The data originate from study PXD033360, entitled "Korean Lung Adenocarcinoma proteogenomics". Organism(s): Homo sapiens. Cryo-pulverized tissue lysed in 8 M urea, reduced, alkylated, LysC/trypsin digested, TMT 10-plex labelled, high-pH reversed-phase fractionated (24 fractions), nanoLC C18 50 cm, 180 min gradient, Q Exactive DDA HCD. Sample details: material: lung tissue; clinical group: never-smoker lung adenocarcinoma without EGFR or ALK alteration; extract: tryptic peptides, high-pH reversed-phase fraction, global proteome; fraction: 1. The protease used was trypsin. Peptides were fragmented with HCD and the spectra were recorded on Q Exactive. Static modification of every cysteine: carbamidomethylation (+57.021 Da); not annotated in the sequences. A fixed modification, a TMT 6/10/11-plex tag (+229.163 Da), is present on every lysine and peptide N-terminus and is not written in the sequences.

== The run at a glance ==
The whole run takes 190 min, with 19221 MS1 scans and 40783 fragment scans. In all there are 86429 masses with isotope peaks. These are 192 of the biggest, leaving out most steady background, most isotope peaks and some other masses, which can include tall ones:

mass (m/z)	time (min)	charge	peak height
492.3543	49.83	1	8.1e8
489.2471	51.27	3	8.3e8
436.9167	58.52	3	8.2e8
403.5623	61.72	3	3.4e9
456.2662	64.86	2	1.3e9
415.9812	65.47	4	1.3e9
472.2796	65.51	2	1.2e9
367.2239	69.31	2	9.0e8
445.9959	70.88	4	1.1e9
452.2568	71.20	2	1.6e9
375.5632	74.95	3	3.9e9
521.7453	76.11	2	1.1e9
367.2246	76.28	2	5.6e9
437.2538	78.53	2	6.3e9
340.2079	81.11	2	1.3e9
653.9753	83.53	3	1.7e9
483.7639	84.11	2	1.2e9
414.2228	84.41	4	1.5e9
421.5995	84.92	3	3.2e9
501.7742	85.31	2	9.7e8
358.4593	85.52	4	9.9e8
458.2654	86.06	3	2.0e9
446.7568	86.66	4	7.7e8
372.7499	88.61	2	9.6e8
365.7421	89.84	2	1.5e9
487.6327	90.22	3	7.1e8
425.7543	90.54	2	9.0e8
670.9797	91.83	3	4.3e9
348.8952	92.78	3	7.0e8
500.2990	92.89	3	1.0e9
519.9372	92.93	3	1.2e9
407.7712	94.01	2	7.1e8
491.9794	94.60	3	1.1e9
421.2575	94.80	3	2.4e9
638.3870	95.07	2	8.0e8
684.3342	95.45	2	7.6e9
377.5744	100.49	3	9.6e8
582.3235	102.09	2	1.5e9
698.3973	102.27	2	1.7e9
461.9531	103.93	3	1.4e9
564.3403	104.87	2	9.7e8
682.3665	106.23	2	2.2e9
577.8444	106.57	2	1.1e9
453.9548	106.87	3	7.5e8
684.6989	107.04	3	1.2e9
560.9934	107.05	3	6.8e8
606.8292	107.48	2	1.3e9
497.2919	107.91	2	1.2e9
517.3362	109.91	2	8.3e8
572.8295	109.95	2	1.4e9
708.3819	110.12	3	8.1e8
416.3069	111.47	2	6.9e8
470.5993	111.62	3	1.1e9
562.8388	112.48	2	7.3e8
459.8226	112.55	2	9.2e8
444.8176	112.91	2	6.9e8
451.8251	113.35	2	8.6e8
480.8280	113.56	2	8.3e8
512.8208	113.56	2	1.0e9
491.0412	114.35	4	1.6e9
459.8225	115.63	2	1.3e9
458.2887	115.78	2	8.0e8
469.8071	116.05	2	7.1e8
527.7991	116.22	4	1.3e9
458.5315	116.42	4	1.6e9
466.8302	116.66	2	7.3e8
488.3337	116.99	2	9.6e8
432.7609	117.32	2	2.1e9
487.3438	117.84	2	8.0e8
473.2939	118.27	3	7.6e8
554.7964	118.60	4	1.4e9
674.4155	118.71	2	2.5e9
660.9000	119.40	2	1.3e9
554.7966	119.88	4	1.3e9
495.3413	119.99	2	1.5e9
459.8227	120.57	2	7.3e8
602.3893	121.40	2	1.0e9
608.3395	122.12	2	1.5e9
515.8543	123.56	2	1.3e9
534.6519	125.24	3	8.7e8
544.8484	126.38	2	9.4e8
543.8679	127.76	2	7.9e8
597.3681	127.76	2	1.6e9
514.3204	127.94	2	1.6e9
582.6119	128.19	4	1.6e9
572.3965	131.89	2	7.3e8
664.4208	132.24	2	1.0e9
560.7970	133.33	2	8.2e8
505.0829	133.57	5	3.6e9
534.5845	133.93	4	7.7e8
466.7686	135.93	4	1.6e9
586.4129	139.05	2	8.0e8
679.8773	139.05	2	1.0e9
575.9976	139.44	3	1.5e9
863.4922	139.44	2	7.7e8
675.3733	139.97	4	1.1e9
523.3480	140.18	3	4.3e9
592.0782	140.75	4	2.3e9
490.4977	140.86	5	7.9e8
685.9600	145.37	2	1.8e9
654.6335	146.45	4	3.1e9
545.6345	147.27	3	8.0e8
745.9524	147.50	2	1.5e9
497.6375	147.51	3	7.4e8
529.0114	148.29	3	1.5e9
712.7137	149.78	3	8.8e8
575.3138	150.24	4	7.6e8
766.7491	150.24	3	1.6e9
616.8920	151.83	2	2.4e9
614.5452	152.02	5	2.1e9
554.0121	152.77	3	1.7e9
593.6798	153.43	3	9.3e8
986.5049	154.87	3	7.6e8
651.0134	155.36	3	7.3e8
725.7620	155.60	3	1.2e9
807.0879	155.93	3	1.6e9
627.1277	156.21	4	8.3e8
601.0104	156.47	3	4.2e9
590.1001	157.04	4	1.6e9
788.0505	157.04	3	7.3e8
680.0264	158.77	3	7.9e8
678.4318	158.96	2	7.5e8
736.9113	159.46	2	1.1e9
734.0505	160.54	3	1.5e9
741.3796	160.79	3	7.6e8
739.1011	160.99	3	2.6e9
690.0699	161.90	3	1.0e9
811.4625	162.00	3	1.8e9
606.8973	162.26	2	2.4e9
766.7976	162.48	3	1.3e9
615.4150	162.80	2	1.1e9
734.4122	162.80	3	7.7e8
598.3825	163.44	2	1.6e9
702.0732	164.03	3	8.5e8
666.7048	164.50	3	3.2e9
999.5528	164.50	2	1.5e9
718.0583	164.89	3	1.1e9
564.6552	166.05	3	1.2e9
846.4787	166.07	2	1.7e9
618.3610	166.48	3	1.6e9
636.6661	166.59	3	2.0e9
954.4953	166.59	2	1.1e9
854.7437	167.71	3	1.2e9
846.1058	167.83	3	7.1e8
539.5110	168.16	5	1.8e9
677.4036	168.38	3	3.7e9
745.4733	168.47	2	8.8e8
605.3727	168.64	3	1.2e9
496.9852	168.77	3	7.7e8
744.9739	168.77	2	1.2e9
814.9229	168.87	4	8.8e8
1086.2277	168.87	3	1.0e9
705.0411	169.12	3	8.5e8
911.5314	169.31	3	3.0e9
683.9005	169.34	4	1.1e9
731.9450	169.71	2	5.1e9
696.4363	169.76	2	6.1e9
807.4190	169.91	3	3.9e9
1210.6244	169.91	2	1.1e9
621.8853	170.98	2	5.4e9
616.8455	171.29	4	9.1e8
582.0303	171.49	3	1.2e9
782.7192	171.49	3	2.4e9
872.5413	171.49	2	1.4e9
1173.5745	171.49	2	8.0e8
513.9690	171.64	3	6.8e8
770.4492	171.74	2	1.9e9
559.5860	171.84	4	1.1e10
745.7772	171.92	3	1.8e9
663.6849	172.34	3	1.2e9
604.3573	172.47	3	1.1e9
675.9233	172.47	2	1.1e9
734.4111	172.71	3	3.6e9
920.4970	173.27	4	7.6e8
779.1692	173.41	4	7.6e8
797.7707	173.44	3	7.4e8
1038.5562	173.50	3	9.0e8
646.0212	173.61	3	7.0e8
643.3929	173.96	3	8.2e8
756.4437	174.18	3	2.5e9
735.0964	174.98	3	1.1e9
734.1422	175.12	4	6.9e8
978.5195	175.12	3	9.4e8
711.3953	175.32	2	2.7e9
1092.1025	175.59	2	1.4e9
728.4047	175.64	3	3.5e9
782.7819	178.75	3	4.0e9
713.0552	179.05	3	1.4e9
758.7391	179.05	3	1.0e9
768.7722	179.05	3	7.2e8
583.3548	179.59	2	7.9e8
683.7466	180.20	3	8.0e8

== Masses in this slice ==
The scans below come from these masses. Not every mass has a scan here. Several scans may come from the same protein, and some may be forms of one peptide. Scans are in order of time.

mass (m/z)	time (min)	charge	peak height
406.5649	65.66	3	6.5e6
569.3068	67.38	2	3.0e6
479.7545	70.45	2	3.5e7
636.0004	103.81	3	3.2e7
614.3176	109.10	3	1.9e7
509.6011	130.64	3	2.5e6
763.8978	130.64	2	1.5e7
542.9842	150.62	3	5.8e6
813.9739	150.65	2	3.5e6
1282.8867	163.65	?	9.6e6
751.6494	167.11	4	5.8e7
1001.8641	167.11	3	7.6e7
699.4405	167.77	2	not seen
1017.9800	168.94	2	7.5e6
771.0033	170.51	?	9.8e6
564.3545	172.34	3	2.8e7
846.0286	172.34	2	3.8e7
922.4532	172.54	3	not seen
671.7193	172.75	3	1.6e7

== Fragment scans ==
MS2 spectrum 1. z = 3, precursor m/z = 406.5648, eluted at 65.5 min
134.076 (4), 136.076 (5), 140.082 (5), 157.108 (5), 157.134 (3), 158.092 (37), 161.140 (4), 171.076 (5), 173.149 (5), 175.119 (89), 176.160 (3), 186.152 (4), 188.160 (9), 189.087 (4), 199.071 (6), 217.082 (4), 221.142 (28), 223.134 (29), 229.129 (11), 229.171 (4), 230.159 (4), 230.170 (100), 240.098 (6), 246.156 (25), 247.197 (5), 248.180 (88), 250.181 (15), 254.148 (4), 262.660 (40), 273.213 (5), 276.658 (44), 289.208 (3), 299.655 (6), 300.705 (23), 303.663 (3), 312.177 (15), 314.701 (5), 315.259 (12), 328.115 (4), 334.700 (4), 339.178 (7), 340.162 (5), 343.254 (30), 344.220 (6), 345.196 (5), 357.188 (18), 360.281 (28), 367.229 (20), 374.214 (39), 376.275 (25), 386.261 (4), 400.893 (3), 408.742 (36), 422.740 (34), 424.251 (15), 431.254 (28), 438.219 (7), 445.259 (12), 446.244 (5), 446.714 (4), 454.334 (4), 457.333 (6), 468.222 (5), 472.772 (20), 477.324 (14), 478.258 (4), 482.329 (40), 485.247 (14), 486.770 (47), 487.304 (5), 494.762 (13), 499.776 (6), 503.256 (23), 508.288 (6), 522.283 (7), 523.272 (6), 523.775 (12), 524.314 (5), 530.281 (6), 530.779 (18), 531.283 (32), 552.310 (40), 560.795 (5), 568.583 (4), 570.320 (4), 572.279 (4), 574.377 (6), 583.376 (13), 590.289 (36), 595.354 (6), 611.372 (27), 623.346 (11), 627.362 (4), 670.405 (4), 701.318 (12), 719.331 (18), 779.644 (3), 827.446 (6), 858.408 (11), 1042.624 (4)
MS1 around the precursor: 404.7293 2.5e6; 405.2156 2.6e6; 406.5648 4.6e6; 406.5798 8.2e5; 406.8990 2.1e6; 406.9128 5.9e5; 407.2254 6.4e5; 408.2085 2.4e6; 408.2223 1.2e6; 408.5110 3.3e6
Ions assigned:
230.170 cleaved tag
175.119 y1
486.770 b6²⁺
482.329 b2-NH3
374.214 y3
158.092 y1-NH3
590.289 y5
422.740 b5²⁺
343.254 b1
611.372 b3-NH3
246.156 y2
503.256 y4
719.331 y6
357.188 y3-NH3
250.181 b2²⁺
485.247 y4-H2O
315.259 a1
701.318 y6-H2O
229.129 y2-NH3
858.408 y7-NH3
438.219 y7²⁺
522.283 b7²⁺
827.446 b5-NH3
314.701 b3²⁺
157.108 y1-H2O
572.279 y5-H2O
478.258 b6-NH3²⁺
400.893 prec-NH3³⁺
Suggested sequence: LRESEQAR
Assignment confidence: 99%

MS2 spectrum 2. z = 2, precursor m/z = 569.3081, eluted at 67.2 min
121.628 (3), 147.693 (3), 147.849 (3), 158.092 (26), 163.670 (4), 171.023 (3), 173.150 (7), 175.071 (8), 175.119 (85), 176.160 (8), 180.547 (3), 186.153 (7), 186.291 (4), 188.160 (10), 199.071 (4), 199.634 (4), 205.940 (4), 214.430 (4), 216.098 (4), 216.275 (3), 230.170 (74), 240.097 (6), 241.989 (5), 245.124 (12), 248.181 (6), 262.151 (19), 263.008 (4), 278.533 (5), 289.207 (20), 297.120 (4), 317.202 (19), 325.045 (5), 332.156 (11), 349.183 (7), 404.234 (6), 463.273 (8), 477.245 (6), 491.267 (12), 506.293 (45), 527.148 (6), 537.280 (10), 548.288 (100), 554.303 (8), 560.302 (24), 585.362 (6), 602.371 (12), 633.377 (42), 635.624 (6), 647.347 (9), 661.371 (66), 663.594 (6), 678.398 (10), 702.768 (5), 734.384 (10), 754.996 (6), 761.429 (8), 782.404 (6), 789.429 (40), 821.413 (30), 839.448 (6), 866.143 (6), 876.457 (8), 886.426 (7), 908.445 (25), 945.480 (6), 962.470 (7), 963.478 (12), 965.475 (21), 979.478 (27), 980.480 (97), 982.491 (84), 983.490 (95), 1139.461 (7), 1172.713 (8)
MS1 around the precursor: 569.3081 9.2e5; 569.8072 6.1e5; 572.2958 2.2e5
Ions assigned:
548.288 b4
175.119 y1
230.170 cleaved tag
661.371 b5
633.377 a5
789.429 b6
821.413 y8
158.092 y1-NH3
560.302 prec-H2O²⁺
289.207 a1
262.151 y2
317.202 b1
245.124 y2-NH3
491.267 b3
332.156 y3-NH3
734.384 y7
647.347 y6
463.273 a3
175.071 internal SS
876.457 b7
349.183 y3
945.480 b8-H2O
477.245 y4
404.234 b2
216.098 internal QS
Suggested sequence: SSSGLQSSR
Assignment confidence: 99%

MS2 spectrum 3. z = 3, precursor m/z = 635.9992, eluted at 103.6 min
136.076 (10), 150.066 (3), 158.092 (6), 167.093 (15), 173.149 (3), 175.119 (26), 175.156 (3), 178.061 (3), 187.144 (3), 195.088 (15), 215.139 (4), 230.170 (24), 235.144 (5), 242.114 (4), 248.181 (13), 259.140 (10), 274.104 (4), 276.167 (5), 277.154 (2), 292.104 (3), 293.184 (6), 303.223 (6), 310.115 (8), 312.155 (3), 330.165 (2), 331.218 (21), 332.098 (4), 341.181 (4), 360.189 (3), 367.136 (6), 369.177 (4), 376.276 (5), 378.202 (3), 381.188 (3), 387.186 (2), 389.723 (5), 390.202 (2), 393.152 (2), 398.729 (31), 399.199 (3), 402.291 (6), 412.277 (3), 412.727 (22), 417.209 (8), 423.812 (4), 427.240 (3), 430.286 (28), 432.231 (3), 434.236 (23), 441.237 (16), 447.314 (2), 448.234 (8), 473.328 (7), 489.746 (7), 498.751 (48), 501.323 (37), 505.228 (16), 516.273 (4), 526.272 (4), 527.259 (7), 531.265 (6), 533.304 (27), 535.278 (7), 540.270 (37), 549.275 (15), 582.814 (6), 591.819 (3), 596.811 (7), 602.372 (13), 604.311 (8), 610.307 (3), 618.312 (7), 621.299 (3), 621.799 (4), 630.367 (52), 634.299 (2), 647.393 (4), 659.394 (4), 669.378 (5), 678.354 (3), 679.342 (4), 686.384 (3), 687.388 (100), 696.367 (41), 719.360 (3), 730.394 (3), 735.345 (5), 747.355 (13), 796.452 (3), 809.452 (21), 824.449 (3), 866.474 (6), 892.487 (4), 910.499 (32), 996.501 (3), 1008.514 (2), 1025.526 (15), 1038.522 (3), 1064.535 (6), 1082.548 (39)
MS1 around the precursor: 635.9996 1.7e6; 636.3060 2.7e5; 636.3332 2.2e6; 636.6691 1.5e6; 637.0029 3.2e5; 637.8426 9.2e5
Ions assigned:
687.388 b5
630.367 b4
498.751 b8²⁺
696.367 y6
1082.548 y10
540.270 b9-H2O²⁺
501.323 b3
910.499 y8
430.286 b2
533.304 y5
175.119 y1
230.170 cleaved tag
434.236 y4
412.727 b6²⁺
809.452 y7
331.218 b1
441.237 b7²⁺
549.275 b9²⁺
195.088 internal GH
167.093 internal GH-CO
1025.526 y9
602.372 a4
136.076 immonium Y
259.140 y2-NH3
417.209 y4-NH3
310.115 internal HGD
489.746 b8-H2O²⁺
596.811 b10-H2O²⁺
473.328 a3
158.092 y1-NH3
402.291 a2
303.223 a1
367.136 internal GHGD
1064.535 y10-H2O
669.378 b5-H2O
276.167 y2
516.273 y5-NH3
215.139 internal TL
659.394 a5
679.342 y6-NH3
892.487 y8-H2O
274.104 internal GDT
432.231 b7-H2O²⁺
610.307 y11²⁺
360.189 y3-NH3
678.354 y6-H2O
824.449 b6
412.277 b2-H2O
996.501 b8
378.202 internal TLY
312.155 internal DTL-H2O
796.452 a6
187.144 internal TL-CO
330.165 internal DTL
277.154 internal LY
387.186 internal GDTL
Suggested sequence: TVAEGHGDTLYVGTTR
Assignment confidence: 99%

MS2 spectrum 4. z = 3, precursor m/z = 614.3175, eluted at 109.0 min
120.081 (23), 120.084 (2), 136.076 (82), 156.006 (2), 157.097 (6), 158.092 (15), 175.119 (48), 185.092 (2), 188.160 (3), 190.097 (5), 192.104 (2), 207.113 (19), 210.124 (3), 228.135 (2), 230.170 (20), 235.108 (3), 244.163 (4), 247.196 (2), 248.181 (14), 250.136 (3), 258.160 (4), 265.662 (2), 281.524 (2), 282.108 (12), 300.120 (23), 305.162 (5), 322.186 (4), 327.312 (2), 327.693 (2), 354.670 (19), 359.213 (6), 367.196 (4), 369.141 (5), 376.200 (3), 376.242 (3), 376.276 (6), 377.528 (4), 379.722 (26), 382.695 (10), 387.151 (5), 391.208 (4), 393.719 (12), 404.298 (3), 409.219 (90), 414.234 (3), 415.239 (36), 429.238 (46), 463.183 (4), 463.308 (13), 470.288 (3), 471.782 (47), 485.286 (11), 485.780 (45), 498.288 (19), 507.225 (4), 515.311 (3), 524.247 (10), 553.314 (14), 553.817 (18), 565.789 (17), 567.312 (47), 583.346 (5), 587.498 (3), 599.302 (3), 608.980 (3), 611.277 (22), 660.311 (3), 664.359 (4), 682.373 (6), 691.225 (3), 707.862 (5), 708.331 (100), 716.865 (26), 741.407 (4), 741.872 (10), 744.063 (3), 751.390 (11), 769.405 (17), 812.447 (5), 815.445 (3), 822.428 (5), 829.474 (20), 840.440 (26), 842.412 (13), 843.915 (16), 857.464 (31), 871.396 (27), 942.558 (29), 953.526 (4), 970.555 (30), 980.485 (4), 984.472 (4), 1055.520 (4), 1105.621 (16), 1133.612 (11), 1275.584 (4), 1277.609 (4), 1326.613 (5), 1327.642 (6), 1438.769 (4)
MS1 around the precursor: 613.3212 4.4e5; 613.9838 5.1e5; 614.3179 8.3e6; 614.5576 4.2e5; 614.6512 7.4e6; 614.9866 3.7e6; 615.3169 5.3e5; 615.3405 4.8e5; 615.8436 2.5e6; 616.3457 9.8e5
Ions assigned:
708.331 y6
409.219 y3
136.076 immonium Y
175.119 y1
567.312 b8²⁺
429.238 b6²⁺
485.780 b7²⁺
857.464 b6
970.555 b7
942.558 a7
871.396 y7
840.440 b6-NH3
716.865 b11²⁺
120.081 immonium F
300.120 internal PSD
611.277 y5
230.170 cleaved tag
829.474 a6
354.670 y6²⁺
498.288 b2-NH3
207.113 internal SF-CO
769.405 b5-NH3
1105.621 a8
158.092 y1-NH3
282.108 internal PSD-H2O
393.719 b5²⁺
1133.612 b8
524.247 y4
741.872 y13²⁺
682.373 b4-NH3
359.213 b1
157.097 internal PS-CO
305.162 y2-NH3
387.151 internal PSDS
707.862 b11-H2O²⁺
391.208 y3-H2O
1055.520 y9
953.526 b7-NH3
258.160 b2²⁺
322.186 y2
463.183 internal YPSD
984.472 y8
507.225 y4-NH3
515.311 b2
235.108 internal SF
185.092 internal PS
Suggested sequence: ERPSSAIYPSDSFR
Assignment confidence: 99%

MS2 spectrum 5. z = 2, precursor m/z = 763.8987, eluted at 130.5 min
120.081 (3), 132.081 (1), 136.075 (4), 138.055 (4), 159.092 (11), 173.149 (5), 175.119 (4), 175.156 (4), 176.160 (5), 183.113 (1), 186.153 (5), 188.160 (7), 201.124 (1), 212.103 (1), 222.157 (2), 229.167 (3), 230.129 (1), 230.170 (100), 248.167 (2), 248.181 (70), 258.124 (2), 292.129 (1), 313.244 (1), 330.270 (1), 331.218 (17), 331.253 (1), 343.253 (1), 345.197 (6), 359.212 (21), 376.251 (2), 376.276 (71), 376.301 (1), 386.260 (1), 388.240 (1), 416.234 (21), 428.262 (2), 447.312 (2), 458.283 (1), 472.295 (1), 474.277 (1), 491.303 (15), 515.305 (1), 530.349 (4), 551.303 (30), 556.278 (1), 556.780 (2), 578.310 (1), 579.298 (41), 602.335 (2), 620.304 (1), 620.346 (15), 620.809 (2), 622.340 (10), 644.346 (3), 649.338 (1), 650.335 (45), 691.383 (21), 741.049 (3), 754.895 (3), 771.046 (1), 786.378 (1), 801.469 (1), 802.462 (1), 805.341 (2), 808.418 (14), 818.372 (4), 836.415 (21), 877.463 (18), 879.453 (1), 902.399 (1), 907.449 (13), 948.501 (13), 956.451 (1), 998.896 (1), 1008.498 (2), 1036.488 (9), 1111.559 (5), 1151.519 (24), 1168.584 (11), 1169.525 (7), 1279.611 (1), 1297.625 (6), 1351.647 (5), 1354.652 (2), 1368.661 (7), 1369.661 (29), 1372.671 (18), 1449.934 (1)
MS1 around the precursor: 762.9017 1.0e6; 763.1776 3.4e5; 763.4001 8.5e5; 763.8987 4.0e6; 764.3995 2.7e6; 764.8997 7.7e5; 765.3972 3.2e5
Ions assigned:
230.170 cleaved tag
376.276 y1
650.335 b4
579.298 b3
551.303 a3
1151.519 b8
416.234 b2
359.212 b1
836.415 b5
691.383 y4
877.463 y5
331.218 a1
620.346 y3
491.303 y2
808.418 a5
948.501 y6
907.449 b6
1168.584 y8
159.092 immonium W
622.340 a4
1036.488 b7
1111.559 y7
136.075 immonium Y
754.895 prec-H2O²⁺
1008.498 a7
602.335 y3-H2O
258.124 internal AW
292.129 internal GYA
879.453 a6
230.129 internal AW-CO
388.240 a2
474.277 y2-NH3
Suggested sequence: EGYAWAEDK
Assignment confidence: 99%

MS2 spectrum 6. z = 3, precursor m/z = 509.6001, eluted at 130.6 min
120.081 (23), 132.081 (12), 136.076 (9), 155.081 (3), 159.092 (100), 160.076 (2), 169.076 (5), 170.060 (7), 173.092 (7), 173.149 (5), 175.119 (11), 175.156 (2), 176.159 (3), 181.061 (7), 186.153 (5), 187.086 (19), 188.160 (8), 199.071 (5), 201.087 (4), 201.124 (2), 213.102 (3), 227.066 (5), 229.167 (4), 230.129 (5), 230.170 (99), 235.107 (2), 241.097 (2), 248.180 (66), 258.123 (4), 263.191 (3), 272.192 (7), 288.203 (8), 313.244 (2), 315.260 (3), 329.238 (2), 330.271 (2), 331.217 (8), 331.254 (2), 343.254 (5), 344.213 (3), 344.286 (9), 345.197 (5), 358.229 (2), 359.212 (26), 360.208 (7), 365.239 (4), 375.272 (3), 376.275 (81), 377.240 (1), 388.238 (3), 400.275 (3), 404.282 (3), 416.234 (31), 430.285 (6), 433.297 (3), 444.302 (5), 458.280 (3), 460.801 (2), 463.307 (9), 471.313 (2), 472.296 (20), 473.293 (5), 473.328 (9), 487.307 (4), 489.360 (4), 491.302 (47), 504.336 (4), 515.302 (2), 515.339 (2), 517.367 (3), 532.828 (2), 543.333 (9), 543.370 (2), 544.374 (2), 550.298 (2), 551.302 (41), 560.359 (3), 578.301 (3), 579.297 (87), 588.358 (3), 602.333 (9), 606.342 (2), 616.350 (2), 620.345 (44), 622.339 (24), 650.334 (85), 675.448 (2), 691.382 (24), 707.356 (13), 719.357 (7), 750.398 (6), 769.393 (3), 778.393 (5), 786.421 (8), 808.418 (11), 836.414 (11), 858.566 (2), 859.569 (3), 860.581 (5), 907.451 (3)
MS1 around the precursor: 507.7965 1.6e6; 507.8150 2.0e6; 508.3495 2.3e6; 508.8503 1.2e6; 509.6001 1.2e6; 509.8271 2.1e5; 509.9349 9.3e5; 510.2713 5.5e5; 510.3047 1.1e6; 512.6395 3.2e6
Same neutral mass as scan 5, in a different charge state and at about the same time. The peaks in common include scan 5's b3, b4, b5, b6, y1, y2, y3 and y4.
Ions assigned:
159.092 immonium W
230.170 cleaved tag
579.297 b3
650.334 b4
376.275 y1
491.302 y2
620.345 y3
551.302 a3
416.234 b2
359.212 b1
691.382 y4
622.339 a4
808.418 a5
836.414 b5
136.076 immonium Y
602.333 y3-H2O
331.217 a1
173.092 internal AE-CO
473.293 y2-H2O
230.129 internal AW-CO
201.087 internal AE
258.123 internal AW
388.238 a2
907.451 b6
235.107 internal YA
Suggested sequence: EGYAWAEDK
Assignment confidence: 99%

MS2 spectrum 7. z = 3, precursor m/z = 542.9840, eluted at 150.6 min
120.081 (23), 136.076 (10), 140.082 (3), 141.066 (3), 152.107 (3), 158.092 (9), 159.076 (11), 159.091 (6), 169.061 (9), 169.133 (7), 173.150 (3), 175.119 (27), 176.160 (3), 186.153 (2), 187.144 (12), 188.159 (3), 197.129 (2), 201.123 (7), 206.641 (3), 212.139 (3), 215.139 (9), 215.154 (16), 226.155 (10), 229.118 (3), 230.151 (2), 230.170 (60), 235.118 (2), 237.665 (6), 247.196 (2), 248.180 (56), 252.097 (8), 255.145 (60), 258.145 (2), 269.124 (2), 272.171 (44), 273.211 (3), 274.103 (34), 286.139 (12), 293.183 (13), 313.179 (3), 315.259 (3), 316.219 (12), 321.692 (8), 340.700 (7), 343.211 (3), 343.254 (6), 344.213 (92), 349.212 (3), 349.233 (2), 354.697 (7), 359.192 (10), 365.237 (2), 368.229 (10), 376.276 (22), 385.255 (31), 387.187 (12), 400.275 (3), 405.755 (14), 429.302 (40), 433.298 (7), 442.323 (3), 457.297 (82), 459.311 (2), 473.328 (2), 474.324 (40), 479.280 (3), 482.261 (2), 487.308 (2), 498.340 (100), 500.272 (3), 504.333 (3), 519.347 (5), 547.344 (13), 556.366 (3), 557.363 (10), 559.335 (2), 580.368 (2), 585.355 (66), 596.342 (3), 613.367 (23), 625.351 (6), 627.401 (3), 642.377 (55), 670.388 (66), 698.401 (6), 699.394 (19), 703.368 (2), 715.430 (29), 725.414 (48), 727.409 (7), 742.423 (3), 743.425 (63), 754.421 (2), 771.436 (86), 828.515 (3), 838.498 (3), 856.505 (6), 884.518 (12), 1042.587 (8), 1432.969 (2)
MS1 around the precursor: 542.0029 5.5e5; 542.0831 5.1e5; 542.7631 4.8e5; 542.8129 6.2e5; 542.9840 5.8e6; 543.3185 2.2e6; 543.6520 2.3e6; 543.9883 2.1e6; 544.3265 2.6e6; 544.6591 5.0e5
Ions assigned:
498.340 y4
344.213 b1
771.436 y7
457.297 b2
585.355 b3
670.388 y6
743.425 b5
230.170 cleaved tag
255.145 y2-NH3
642.377 b4
725.414 b5-H2O
272.171 y2
429.302 a2
274.103 internal TGD
385.255 y3
715.430 a5
175.119 y1
613.367 y5
884.518 y8
387.187 internal ITGD
286.139 internal GDI
187.144 internal TI-CO
316.219 a1
159.076 internal GT
368.229 y3-NH3
557.363 a3
215.139 internal TI
158.092 y1-NH3
1042.587 y10
201.123 internal DI-CO
625.351 b4-NH3
856.505 b6
141.066 internal GT-H2O
838.498 b6-H2O
828.515 a6
596.342 y5-NH3
229.118 internal DI
197.129 internal TI-H2O
Suggested sequence: NIQGTITGDILPR
Assignment confidence: 99%

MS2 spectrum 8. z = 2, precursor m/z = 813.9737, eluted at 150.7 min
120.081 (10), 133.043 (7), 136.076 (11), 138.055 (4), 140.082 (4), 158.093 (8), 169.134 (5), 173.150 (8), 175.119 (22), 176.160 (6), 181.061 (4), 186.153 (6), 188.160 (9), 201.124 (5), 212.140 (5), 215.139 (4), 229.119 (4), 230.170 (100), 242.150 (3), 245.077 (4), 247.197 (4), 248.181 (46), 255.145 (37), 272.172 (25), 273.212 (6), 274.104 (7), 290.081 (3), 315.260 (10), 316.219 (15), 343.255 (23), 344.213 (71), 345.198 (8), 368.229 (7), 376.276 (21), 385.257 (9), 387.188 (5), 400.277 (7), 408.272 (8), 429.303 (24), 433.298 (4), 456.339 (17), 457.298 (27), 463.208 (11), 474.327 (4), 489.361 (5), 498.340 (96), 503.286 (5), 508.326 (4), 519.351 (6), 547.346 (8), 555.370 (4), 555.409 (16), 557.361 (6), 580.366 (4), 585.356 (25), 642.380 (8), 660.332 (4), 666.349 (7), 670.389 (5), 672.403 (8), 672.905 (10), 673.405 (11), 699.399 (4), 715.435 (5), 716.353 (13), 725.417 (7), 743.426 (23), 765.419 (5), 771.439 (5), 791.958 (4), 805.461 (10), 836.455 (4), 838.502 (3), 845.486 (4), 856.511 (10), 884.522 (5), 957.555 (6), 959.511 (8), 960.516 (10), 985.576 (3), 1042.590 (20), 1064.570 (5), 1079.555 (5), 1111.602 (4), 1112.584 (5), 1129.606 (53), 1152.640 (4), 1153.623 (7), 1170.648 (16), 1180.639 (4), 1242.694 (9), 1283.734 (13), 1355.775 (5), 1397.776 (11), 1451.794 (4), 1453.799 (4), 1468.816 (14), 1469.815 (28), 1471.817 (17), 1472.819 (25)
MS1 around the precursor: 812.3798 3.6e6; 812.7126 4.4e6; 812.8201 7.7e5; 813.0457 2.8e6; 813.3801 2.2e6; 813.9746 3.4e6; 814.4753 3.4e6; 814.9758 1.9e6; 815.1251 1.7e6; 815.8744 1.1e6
The same neutral mass as scan 7, in a different charge state and at about the same time. Recurring here: that scan's y1, y2, y3, y4, y6, y7, y8 and y10.
Ions assigned:
230.170 cleaved tag
498.340 y4
344.213 b1
1129.606 b9
255.145 y2-NH3
457.298 b2
585.356 b3
272.172 y2
429.303 a2
743.426 b5
175.119 y1
1042.590 y10
1170.648 y11
316.219 a1
1283.734 y12
856.511 b6
805.461 prec-NH3²⁺
385.257 y3
1242.694 b10
642.380 b4
158.093 y1-NH3
1153.623 y11-NH3
274.104 internal TGD
725.417 b5-H2O
368.229 y3-NH3
557.361 a3
957.555 b7
884.522 y8
715.435 a5
201.124 internal DI-CO
1355.775 b11
387.188 internal ITGD
771.439 y7
1112.584 b9-NH3
670.389 y6
229.119 internal DI
1152.640 y11-H2O
215.139 internal TI
1111.602 b9-H2O
985.576 y9
242.150 internal IQ
838.502 b6-H2O
Suggested sequence: NIQGTITGDILPR
Assignment confidence: 99%

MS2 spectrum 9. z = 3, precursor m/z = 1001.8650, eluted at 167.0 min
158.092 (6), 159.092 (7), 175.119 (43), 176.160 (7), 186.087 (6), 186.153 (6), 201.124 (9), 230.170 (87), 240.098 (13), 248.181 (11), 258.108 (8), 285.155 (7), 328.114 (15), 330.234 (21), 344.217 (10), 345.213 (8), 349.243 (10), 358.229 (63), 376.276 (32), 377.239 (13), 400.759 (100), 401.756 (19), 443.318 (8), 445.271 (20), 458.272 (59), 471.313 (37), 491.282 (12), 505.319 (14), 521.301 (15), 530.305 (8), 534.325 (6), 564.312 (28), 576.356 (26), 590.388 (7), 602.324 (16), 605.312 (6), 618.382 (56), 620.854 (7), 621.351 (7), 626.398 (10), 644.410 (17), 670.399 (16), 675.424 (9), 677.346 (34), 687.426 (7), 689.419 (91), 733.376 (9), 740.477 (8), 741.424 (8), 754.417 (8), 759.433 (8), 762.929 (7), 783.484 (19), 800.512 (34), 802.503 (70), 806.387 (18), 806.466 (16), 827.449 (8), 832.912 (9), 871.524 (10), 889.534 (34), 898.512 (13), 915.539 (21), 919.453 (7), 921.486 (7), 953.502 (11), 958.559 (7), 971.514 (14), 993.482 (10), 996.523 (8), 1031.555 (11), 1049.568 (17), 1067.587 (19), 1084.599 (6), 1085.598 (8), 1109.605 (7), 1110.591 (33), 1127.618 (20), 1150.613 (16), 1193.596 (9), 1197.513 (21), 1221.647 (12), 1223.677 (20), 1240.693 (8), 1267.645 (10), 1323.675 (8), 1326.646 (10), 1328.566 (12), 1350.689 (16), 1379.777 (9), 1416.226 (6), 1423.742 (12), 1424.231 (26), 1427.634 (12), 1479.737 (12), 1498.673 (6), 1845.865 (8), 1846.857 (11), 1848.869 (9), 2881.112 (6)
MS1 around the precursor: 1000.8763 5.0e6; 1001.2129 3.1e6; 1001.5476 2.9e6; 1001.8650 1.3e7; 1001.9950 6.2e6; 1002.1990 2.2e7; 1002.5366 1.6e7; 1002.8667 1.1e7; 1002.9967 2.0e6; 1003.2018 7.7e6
Ions assigned:
400.759 y7²⁺
689.419 b4
230.170 cleaved tag
802.503 b5
358.229 b1
458.272 y8²⁺
618.382 b3
175.119 y1
471.313 b2
800.512 y7
889.534 b6
1110.591 y10-NH3
564.312 y10²⁺
915.539 y8
330.234 a1
1127.618 y10
1223.677 y11-NH3
783.484 y7-NH3
1049.568 b7
1150.613 b8
1350.689 b10
328.114 internal PDD
898.512 y8-NH3
240.098 internal EQ-H2O
1221.647 b9
1479.737 b11
1031.555 b7-H2O
344.217 y6²⁺
871.524 b6-H2O
201.124 internal LS
1193.596 y22²⁺
754.417 y14-NH3²⁺
258.108 internal EQ
1240.693 y11
443.318 a2
827.449 y15²⁺
1323.675 y24²⁺
621.351 y11²⁺+i
590.388 a3
762.929 y14²⁺
620.854 y11²⁺
1109.605 y10-H2O
687.426 y6
285.155 internal QGV
158.092 y1-NH3
186.087 internal QG
Suggested sequence: QLFALSCTAEEQGVLPDDLSGVIRR
Assignment confidence: 99%

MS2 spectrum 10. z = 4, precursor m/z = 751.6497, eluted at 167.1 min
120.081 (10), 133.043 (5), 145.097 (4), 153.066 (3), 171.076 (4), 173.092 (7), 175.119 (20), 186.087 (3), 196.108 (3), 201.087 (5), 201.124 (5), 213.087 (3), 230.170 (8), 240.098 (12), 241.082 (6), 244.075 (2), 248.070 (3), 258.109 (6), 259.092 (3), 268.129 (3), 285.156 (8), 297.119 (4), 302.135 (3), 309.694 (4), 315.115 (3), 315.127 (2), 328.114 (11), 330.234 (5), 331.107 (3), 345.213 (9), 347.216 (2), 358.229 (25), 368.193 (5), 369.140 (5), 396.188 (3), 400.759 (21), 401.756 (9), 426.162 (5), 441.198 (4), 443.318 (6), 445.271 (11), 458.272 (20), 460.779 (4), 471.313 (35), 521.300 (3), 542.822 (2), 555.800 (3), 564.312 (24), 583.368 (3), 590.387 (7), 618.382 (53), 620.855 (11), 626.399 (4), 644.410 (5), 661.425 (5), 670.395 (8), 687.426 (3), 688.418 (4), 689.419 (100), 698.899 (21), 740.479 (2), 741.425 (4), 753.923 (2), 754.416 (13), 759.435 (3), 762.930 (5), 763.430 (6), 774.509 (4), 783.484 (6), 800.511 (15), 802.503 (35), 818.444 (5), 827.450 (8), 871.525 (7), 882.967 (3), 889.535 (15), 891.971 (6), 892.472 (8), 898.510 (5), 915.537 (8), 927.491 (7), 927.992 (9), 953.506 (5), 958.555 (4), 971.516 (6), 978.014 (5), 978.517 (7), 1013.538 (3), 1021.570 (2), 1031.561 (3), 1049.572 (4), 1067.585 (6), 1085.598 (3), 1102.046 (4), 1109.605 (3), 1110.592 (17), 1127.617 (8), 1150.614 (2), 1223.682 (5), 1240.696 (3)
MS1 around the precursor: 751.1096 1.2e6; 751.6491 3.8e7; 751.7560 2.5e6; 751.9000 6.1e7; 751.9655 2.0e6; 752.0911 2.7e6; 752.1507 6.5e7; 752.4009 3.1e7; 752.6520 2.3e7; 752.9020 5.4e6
Same neutral mass as scan 9, at another charge and at about the same time. Recurring here: scan 9's y8, y8²⁺, y10, y10²⁺, y11, y11²⁺, y14²⁺ and y15²⁺.
Ions assigned:
689.419 b4
618.382 b3
471.313 b2
802.503 b5
358.229 b1
564.312 y10²⁺
698.899 y13²⁺
400.759 y7²⁺
458.272 y8²⁺
175.119 y1
1110.592 y10-NH3
889.535 b6
800.511 y7
754.416 y14-NH3²⁺
240.098 internal EQ-H2O
620.855 y11²⁺
328.114 internal PDD
120.081 immonium F
927.992 y17²⁺+i
827.450 y15²⁺
670.395 y12²⁺
285.156 internal QGV
892.472 y16²⁺+i
1127.617 y10
915.537 y8
230.170 cleaved tag
871.525 b6-H2O
590.387 a3
927.491 y17²⁺
173.092 internal TA
978.517 y18²⁺+i
241.082 internal EE-H2O
891.971 y16²⁺
443.318 a2
258.109 internal EQ
783.484 y7-NH3
763.430 y14²⁺+i
898.510 y8-NH3
1223.682 y11-NH3
201.087 internal AE
661.425 a4
133.043 immonium C(cam)
762.930 y14²⁺
330.234 a1
201.124 internal LS
978.014 y18²⁺
818.444 y15-H2O²⁺
441.198 internal LPDD
297.119 internal EQG-H2O
774.509 a5
145.097 internal TA-CO
1049.572 b7
259.092 internal EE
555.800 y10-NH3²⁺
882.967 y16-H2O²⁺
302.135 internal TAE
1013.538 y9-NH3
186.087 internal QG
583.368 y5-NH3
248.070 internal SC
213.087 internal PD
1240.696 y11
687.426 y6
1031.561 b7-H2O
1109.605 y10-H2O
315.127 internal EQG
753.923 y14-H2O²⁺
1150.614 b8
1021.570 a7
Suggested sequence: QLFALSCTAEEQGVLPDDLSGVIRR
Assignment confidence: 99%

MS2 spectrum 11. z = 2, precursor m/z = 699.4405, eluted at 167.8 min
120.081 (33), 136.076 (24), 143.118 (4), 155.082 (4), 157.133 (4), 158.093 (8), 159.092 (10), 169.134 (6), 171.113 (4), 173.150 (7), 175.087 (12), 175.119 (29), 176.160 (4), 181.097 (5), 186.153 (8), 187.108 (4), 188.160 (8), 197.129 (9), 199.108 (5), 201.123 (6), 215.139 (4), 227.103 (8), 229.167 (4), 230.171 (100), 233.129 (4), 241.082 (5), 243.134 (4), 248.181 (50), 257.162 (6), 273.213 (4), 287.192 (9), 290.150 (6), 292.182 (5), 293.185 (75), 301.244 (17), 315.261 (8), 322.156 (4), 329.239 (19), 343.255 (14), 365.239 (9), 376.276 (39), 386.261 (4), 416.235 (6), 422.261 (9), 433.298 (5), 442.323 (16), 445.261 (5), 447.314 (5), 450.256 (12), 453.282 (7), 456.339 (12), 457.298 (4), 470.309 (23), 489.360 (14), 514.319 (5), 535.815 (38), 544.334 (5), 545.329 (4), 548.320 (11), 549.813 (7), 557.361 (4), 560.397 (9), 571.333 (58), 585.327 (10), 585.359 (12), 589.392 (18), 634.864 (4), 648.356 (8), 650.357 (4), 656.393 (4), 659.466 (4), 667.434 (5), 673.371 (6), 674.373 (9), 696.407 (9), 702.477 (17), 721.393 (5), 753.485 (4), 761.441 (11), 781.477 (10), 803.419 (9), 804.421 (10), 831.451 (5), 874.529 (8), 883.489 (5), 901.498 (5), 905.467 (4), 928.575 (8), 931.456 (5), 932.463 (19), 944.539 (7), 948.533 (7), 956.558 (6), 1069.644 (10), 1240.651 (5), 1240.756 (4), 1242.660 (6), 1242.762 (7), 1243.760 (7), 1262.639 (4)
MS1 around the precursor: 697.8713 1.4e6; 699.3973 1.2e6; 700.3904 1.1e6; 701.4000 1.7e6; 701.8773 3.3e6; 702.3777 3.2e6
Ions assigned:
230.171 cleaved tag
120.081 immonium F
175.119 y1
470.309 y4
329.239 b1
589.392 b3
702.477 b4
301.244 a1
442.323 b2
1069.644 y9
696.407 y6
158.093 y1-NH3
928.575 b6
453.282 y4-NH3
956.558 y8
257.162 y2-NH3
Suggested sequence: VLFLPEPVVR
Assignment confidence: 99%

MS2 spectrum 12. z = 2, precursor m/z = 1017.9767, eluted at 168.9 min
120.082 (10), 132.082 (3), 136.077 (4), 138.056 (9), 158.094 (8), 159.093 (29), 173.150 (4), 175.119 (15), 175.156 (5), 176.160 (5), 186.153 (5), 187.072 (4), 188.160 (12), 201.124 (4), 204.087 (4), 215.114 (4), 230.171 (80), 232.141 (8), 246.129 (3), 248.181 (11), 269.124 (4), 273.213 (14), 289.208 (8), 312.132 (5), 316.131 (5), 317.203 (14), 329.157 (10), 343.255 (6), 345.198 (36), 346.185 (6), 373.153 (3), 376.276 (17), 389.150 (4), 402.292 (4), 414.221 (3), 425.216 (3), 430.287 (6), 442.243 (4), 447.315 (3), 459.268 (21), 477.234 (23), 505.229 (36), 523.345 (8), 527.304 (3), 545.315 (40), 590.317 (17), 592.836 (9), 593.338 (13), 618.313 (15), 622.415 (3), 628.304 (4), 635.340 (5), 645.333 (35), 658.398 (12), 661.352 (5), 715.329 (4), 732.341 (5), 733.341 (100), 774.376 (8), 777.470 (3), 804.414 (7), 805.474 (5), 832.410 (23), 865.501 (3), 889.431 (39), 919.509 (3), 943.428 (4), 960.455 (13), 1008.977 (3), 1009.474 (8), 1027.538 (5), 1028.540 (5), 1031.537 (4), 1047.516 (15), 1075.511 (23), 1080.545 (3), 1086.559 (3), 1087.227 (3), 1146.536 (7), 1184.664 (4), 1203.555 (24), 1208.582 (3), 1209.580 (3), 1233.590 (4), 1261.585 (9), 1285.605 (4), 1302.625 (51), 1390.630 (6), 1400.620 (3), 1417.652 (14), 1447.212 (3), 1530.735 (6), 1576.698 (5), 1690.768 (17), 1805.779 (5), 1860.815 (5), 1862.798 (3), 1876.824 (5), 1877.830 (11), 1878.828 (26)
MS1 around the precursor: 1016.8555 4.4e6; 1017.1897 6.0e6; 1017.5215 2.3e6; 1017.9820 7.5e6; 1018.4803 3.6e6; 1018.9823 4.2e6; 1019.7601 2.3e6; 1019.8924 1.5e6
Ions assigned:
733.341 b4
230.171 cleaved tag
1302.625 y11
889.431 b6
345.198 b1
505.229 b2
645.333 y6
159.093 immonium W
1203.555 y10
1075.511 b7
477.234 a2
832.410 b5
459.268 y4
1690.768 y14
590.317 a3
618.313 b3
175.119 y1
1047.516 a7
317.203 a1
1417.652 y12
960.455 y8
329.157 y3-NH3
1261.585 b8
158.094 y1-NH3
1009.474 prec-NH3²⁺
774.376 y7
232.141 y2
1146.536 y9
804.414 a5
346.185 y3
1390.630 b9
1530.735 y13
316.131 internal WE
1576.698 b11
389.150 internal CID
628.304 y6-NH3
943.428 y8-NH3
1285.605 y11-NH3
442.243 y4-NH3
715.329 b4-H2O
187.072 internal EG
215.114 y2-NH3
1233.590 a8
373.153 internal WEG
1008.977 prec-H2O²⁺
1400.620 y12-NH3
Suggested sequence: DCIDVGWWEGELNGR
Assignment confidence: 99%

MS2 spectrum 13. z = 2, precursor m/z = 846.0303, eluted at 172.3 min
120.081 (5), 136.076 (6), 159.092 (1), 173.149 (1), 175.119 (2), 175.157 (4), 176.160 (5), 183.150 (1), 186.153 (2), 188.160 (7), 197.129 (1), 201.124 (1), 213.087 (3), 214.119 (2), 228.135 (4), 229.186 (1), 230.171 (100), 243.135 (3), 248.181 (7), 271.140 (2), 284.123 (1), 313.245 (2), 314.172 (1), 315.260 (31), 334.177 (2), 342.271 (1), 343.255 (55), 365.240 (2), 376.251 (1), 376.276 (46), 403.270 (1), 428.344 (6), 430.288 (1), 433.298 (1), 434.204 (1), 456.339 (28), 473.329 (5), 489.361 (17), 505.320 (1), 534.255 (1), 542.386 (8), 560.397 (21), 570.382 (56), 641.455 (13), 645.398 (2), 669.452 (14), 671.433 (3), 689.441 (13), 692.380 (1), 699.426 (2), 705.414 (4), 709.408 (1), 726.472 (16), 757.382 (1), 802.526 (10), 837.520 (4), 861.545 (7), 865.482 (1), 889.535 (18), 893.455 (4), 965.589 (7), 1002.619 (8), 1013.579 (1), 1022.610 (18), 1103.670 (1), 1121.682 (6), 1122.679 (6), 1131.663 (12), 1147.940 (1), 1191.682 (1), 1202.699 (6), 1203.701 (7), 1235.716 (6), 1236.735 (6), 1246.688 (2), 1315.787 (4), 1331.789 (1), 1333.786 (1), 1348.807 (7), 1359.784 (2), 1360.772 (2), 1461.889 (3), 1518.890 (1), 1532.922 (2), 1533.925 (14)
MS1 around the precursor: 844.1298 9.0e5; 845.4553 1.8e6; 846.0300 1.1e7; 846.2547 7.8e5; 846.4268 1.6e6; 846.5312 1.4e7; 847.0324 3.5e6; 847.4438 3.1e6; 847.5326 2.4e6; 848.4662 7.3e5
Ions assigned:
230.171 cleaved tag
570.382 b3
343.255 b1
376.276 y1
315.260 a1
456.339 b2
560.397 y3
1022.610 y7
889.535 b6
489.361 y2
726.472 b5
669.452 b4
689.441 y4
641.455 a4
1131.663 b8
802.526 y5
542.386 a3
1002.619 b7
965.589 y6
861.545 a6
1203.701 b9+i
1348.807 y10
1122.679 y8+i
1202.699 b9
136.076 immonium Y
1235.716 y9
1121.682 y8
428.344 a2
228.135 internal LN
837.520 prec-NH3²⁺
1315.787 b10
243.135 internal LE
671.433 y4-H2O
334.177 internal GYL
271.140 internal NVG
214.119 internal NV
1331.789 y10-NH3
434.204 internal NVGY
314.172 internal LEA
1103.670 y8-H2O
Suggested sequence: LLNVGYLEALK
Assignment confidence: 99%

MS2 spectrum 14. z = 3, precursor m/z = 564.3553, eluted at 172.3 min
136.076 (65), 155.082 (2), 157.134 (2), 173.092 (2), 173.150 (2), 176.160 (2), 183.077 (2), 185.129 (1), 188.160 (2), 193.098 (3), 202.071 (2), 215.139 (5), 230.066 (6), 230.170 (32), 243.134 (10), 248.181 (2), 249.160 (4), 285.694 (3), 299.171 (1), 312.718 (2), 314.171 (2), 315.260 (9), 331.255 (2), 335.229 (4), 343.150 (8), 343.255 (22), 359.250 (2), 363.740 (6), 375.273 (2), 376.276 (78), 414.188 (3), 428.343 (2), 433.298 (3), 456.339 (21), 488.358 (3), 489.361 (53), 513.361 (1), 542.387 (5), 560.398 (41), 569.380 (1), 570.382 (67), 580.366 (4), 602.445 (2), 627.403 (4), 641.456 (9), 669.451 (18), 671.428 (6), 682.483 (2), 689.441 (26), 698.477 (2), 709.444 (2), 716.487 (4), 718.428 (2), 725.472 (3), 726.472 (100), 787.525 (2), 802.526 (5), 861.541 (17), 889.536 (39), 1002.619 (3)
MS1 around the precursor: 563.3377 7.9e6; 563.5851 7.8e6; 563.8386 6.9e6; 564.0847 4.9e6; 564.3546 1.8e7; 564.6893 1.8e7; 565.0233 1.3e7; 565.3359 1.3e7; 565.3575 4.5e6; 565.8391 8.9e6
The same neutral mass as scan 13, in a different charge state and at about the same time. The peaks in common include scan 13's b5, b6, b7, y1, y2, y3, y4 and y5.
Ions assigned:
726.472 b5
376.276 y1
570.382 b3
136.076 immonium Y
489.361 y2
560.398 y3
889.536 b6
230.170 cleaved tag
689.441 y4
343.255 b1
456.339 b2
669.451 b4
861.541 a6
243.134 internal LE
315.260 a1
641.456 a4
671.428 y4-H2O
542.387 a3
215.139 internal LE-CO
802.526 y5
1002.619 b7
157.134 internal AL-CO
428.343 a2
359.250 y1-NH3
314.171 internal LEA
698.477 a5
709.444 b5-NH3
185.129 internal AL
Suggested sequence: LLNVGYLEALK
Assignment confidence: 99%

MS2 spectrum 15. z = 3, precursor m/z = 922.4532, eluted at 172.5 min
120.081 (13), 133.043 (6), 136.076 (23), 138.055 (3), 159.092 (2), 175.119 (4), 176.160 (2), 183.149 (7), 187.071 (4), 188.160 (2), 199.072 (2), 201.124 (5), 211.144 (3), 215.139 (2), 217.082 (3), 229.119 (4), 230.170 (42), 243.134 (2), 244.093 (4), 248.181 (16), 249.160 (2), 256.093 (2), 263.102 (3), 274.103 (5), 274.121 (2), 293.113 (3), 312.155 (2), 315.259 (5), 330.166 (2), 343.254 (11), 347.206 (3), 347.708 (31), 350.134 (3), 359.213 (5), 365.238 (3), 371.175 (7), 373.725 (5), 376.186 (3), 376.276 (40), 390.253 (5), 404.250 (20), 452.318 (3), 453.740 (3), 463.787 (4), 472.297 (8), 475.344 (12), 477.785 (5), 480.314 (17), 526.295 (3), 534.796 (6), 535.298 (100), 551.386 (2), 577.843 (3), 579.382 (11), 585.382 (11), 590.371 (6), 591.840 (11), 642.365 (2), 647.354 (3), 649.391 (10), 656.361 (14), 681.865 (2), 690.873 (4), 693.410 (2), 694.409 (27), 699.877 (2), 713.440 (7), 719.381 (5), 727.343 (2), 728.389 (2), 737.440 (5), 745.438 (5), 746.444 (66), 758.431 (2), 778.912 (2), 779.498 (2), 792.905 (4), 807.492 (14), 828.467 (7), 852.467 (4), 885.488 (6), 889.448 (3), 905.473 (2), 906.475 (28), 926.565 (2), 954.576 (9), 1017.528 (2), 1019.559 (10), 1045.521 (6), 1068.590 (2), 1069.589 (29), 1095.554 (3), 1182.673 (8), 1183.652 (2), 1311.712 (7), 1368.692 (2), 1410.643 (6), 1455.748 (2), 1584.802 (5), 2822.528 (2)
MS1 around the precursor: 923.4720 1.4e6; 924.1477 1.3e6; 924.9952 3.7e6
Ions assigned:
230.170 cleaved tag
376.276 y1
136.076 immonium Y
120.081 immonium F
475.344 y2
585.382 b3
472.297 b2
713.440 b4
828.467 b5
1045.521 b7
590.371 y3
133.043 immonium C(cam)
1410.643 b10
885.488 b6
737.440 y4
359.213 b1
852.467 y5
1095.554 y7
1017.528 a7
Suggested sequence: ELLQDGCYSDFLNEDFDVK
Assignment confidence: 99%

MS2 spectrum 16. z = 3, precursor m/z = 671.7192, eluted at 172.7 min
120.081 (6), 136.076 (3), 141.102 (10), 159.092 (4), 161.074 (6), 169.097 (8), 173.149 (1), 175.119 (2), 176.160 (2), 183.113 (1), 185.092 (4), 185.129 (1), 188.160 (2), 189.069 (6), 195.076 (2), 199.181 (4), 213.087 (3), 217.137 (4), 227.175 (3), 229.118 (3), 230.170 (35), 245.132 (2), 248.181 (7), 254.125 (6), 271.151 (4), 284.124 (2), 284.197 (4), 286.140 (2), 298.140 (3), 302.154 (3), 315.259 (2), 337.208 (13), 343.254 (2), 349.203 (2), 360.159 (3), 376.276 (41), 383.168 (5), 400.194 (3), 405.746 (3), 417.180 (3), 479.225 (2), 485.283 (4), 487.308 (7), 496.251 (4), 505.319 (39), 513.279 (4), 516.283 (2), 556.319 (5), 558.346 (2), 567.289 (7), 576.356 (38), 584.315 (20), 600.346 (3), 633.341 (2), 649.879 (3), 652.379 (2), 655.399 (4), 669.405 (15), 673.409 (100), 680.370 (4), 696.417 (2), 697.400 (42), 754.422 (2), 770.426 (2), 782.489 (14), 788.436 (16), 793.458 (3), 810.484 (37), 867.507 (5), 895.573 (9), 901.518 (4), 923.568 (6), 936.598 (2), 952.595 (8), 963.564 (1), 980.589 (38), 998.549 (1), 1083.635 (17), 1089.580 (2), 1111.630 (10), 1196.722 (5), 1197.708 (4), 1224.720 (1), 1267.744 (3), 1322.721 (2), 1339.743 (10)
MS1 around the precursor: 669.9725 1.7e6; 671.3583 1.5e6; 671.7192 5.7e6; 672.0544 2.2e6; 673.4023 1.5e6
Ions assigned:
673.409 b4
376.276 y1
505.319 y2
230.170 cleaved tag
788.436 b5
337.208 b4²⁺
1339.743 y8
487.308 y2-H2O
655.399 b4-H2O
754.422 b10²⁺
1322.721 y8-NH3
770.426 y10²⁺
652.379 b8²⁺
1224.720 y7
Suggested sequence: RSTVDSKAM(ox)GEK with an M+1 precursor
Assignment confidence: 95%

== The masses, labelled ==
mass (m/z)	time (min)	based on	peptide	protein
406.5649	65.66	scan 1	LRESEQAR	ARHGEF2
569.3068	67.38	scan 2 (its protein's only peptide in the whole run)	SSSGLQSSR	CRTC3 (rests on one peptide)
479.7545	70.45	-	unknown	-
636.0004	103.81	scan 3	TVAEGHGDTLYVGTTR	EML2
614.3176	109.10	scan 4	ERPSSAIYPSDSFR	ARHGEF2
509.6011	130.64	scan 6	EGYAWAEDK	RTCB
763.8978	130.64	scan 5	EGYAWAEDK	RTCB
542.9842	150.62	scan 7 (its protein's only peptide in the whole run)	NIQGTITGDILPR	UTP20 (rests on one peptide)
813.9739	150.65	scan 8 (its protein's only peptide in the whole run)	NIQGTITGDILPR	UTP20 (rests on one peptide)
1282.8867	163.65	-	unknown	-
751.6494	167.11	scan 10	QLFALSCTAEEQGVLPDDLSGVIRR	GNAI2
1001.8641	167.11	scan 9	QLFALSCTAEEQGVLPDDLSGVIRR	GNAI2
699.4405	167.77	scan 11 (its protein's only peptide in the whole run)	VLFLPEPVVR	SDK1 (rests on one peptide)
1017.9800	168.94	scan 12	DCIDVGWWEGELNGR	SH3KBP1
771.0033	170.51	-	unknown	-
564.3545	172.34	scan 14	LLNVGYLEALK	B4GALT4
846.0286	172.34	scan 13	LLNVGYLEALK	B4GALT4
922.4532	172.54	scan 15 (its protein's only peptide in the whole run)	ELLQDGCYSDFLNEDFDVK	COG5 (rests on one peptide)
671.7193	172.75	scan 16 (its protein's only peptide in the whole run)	RSTVDSKAM(ox)GEK with an M+1 precursor	GPR107 (rests on one peptide)

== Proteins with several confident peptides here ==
- Scans 1 and 4: 2 peptides of Rho guanine nucleotide exchange factor 2 (ARHGEF2, Q92974). These scans cover residues 118-131 and 839-846 of its 986 residues.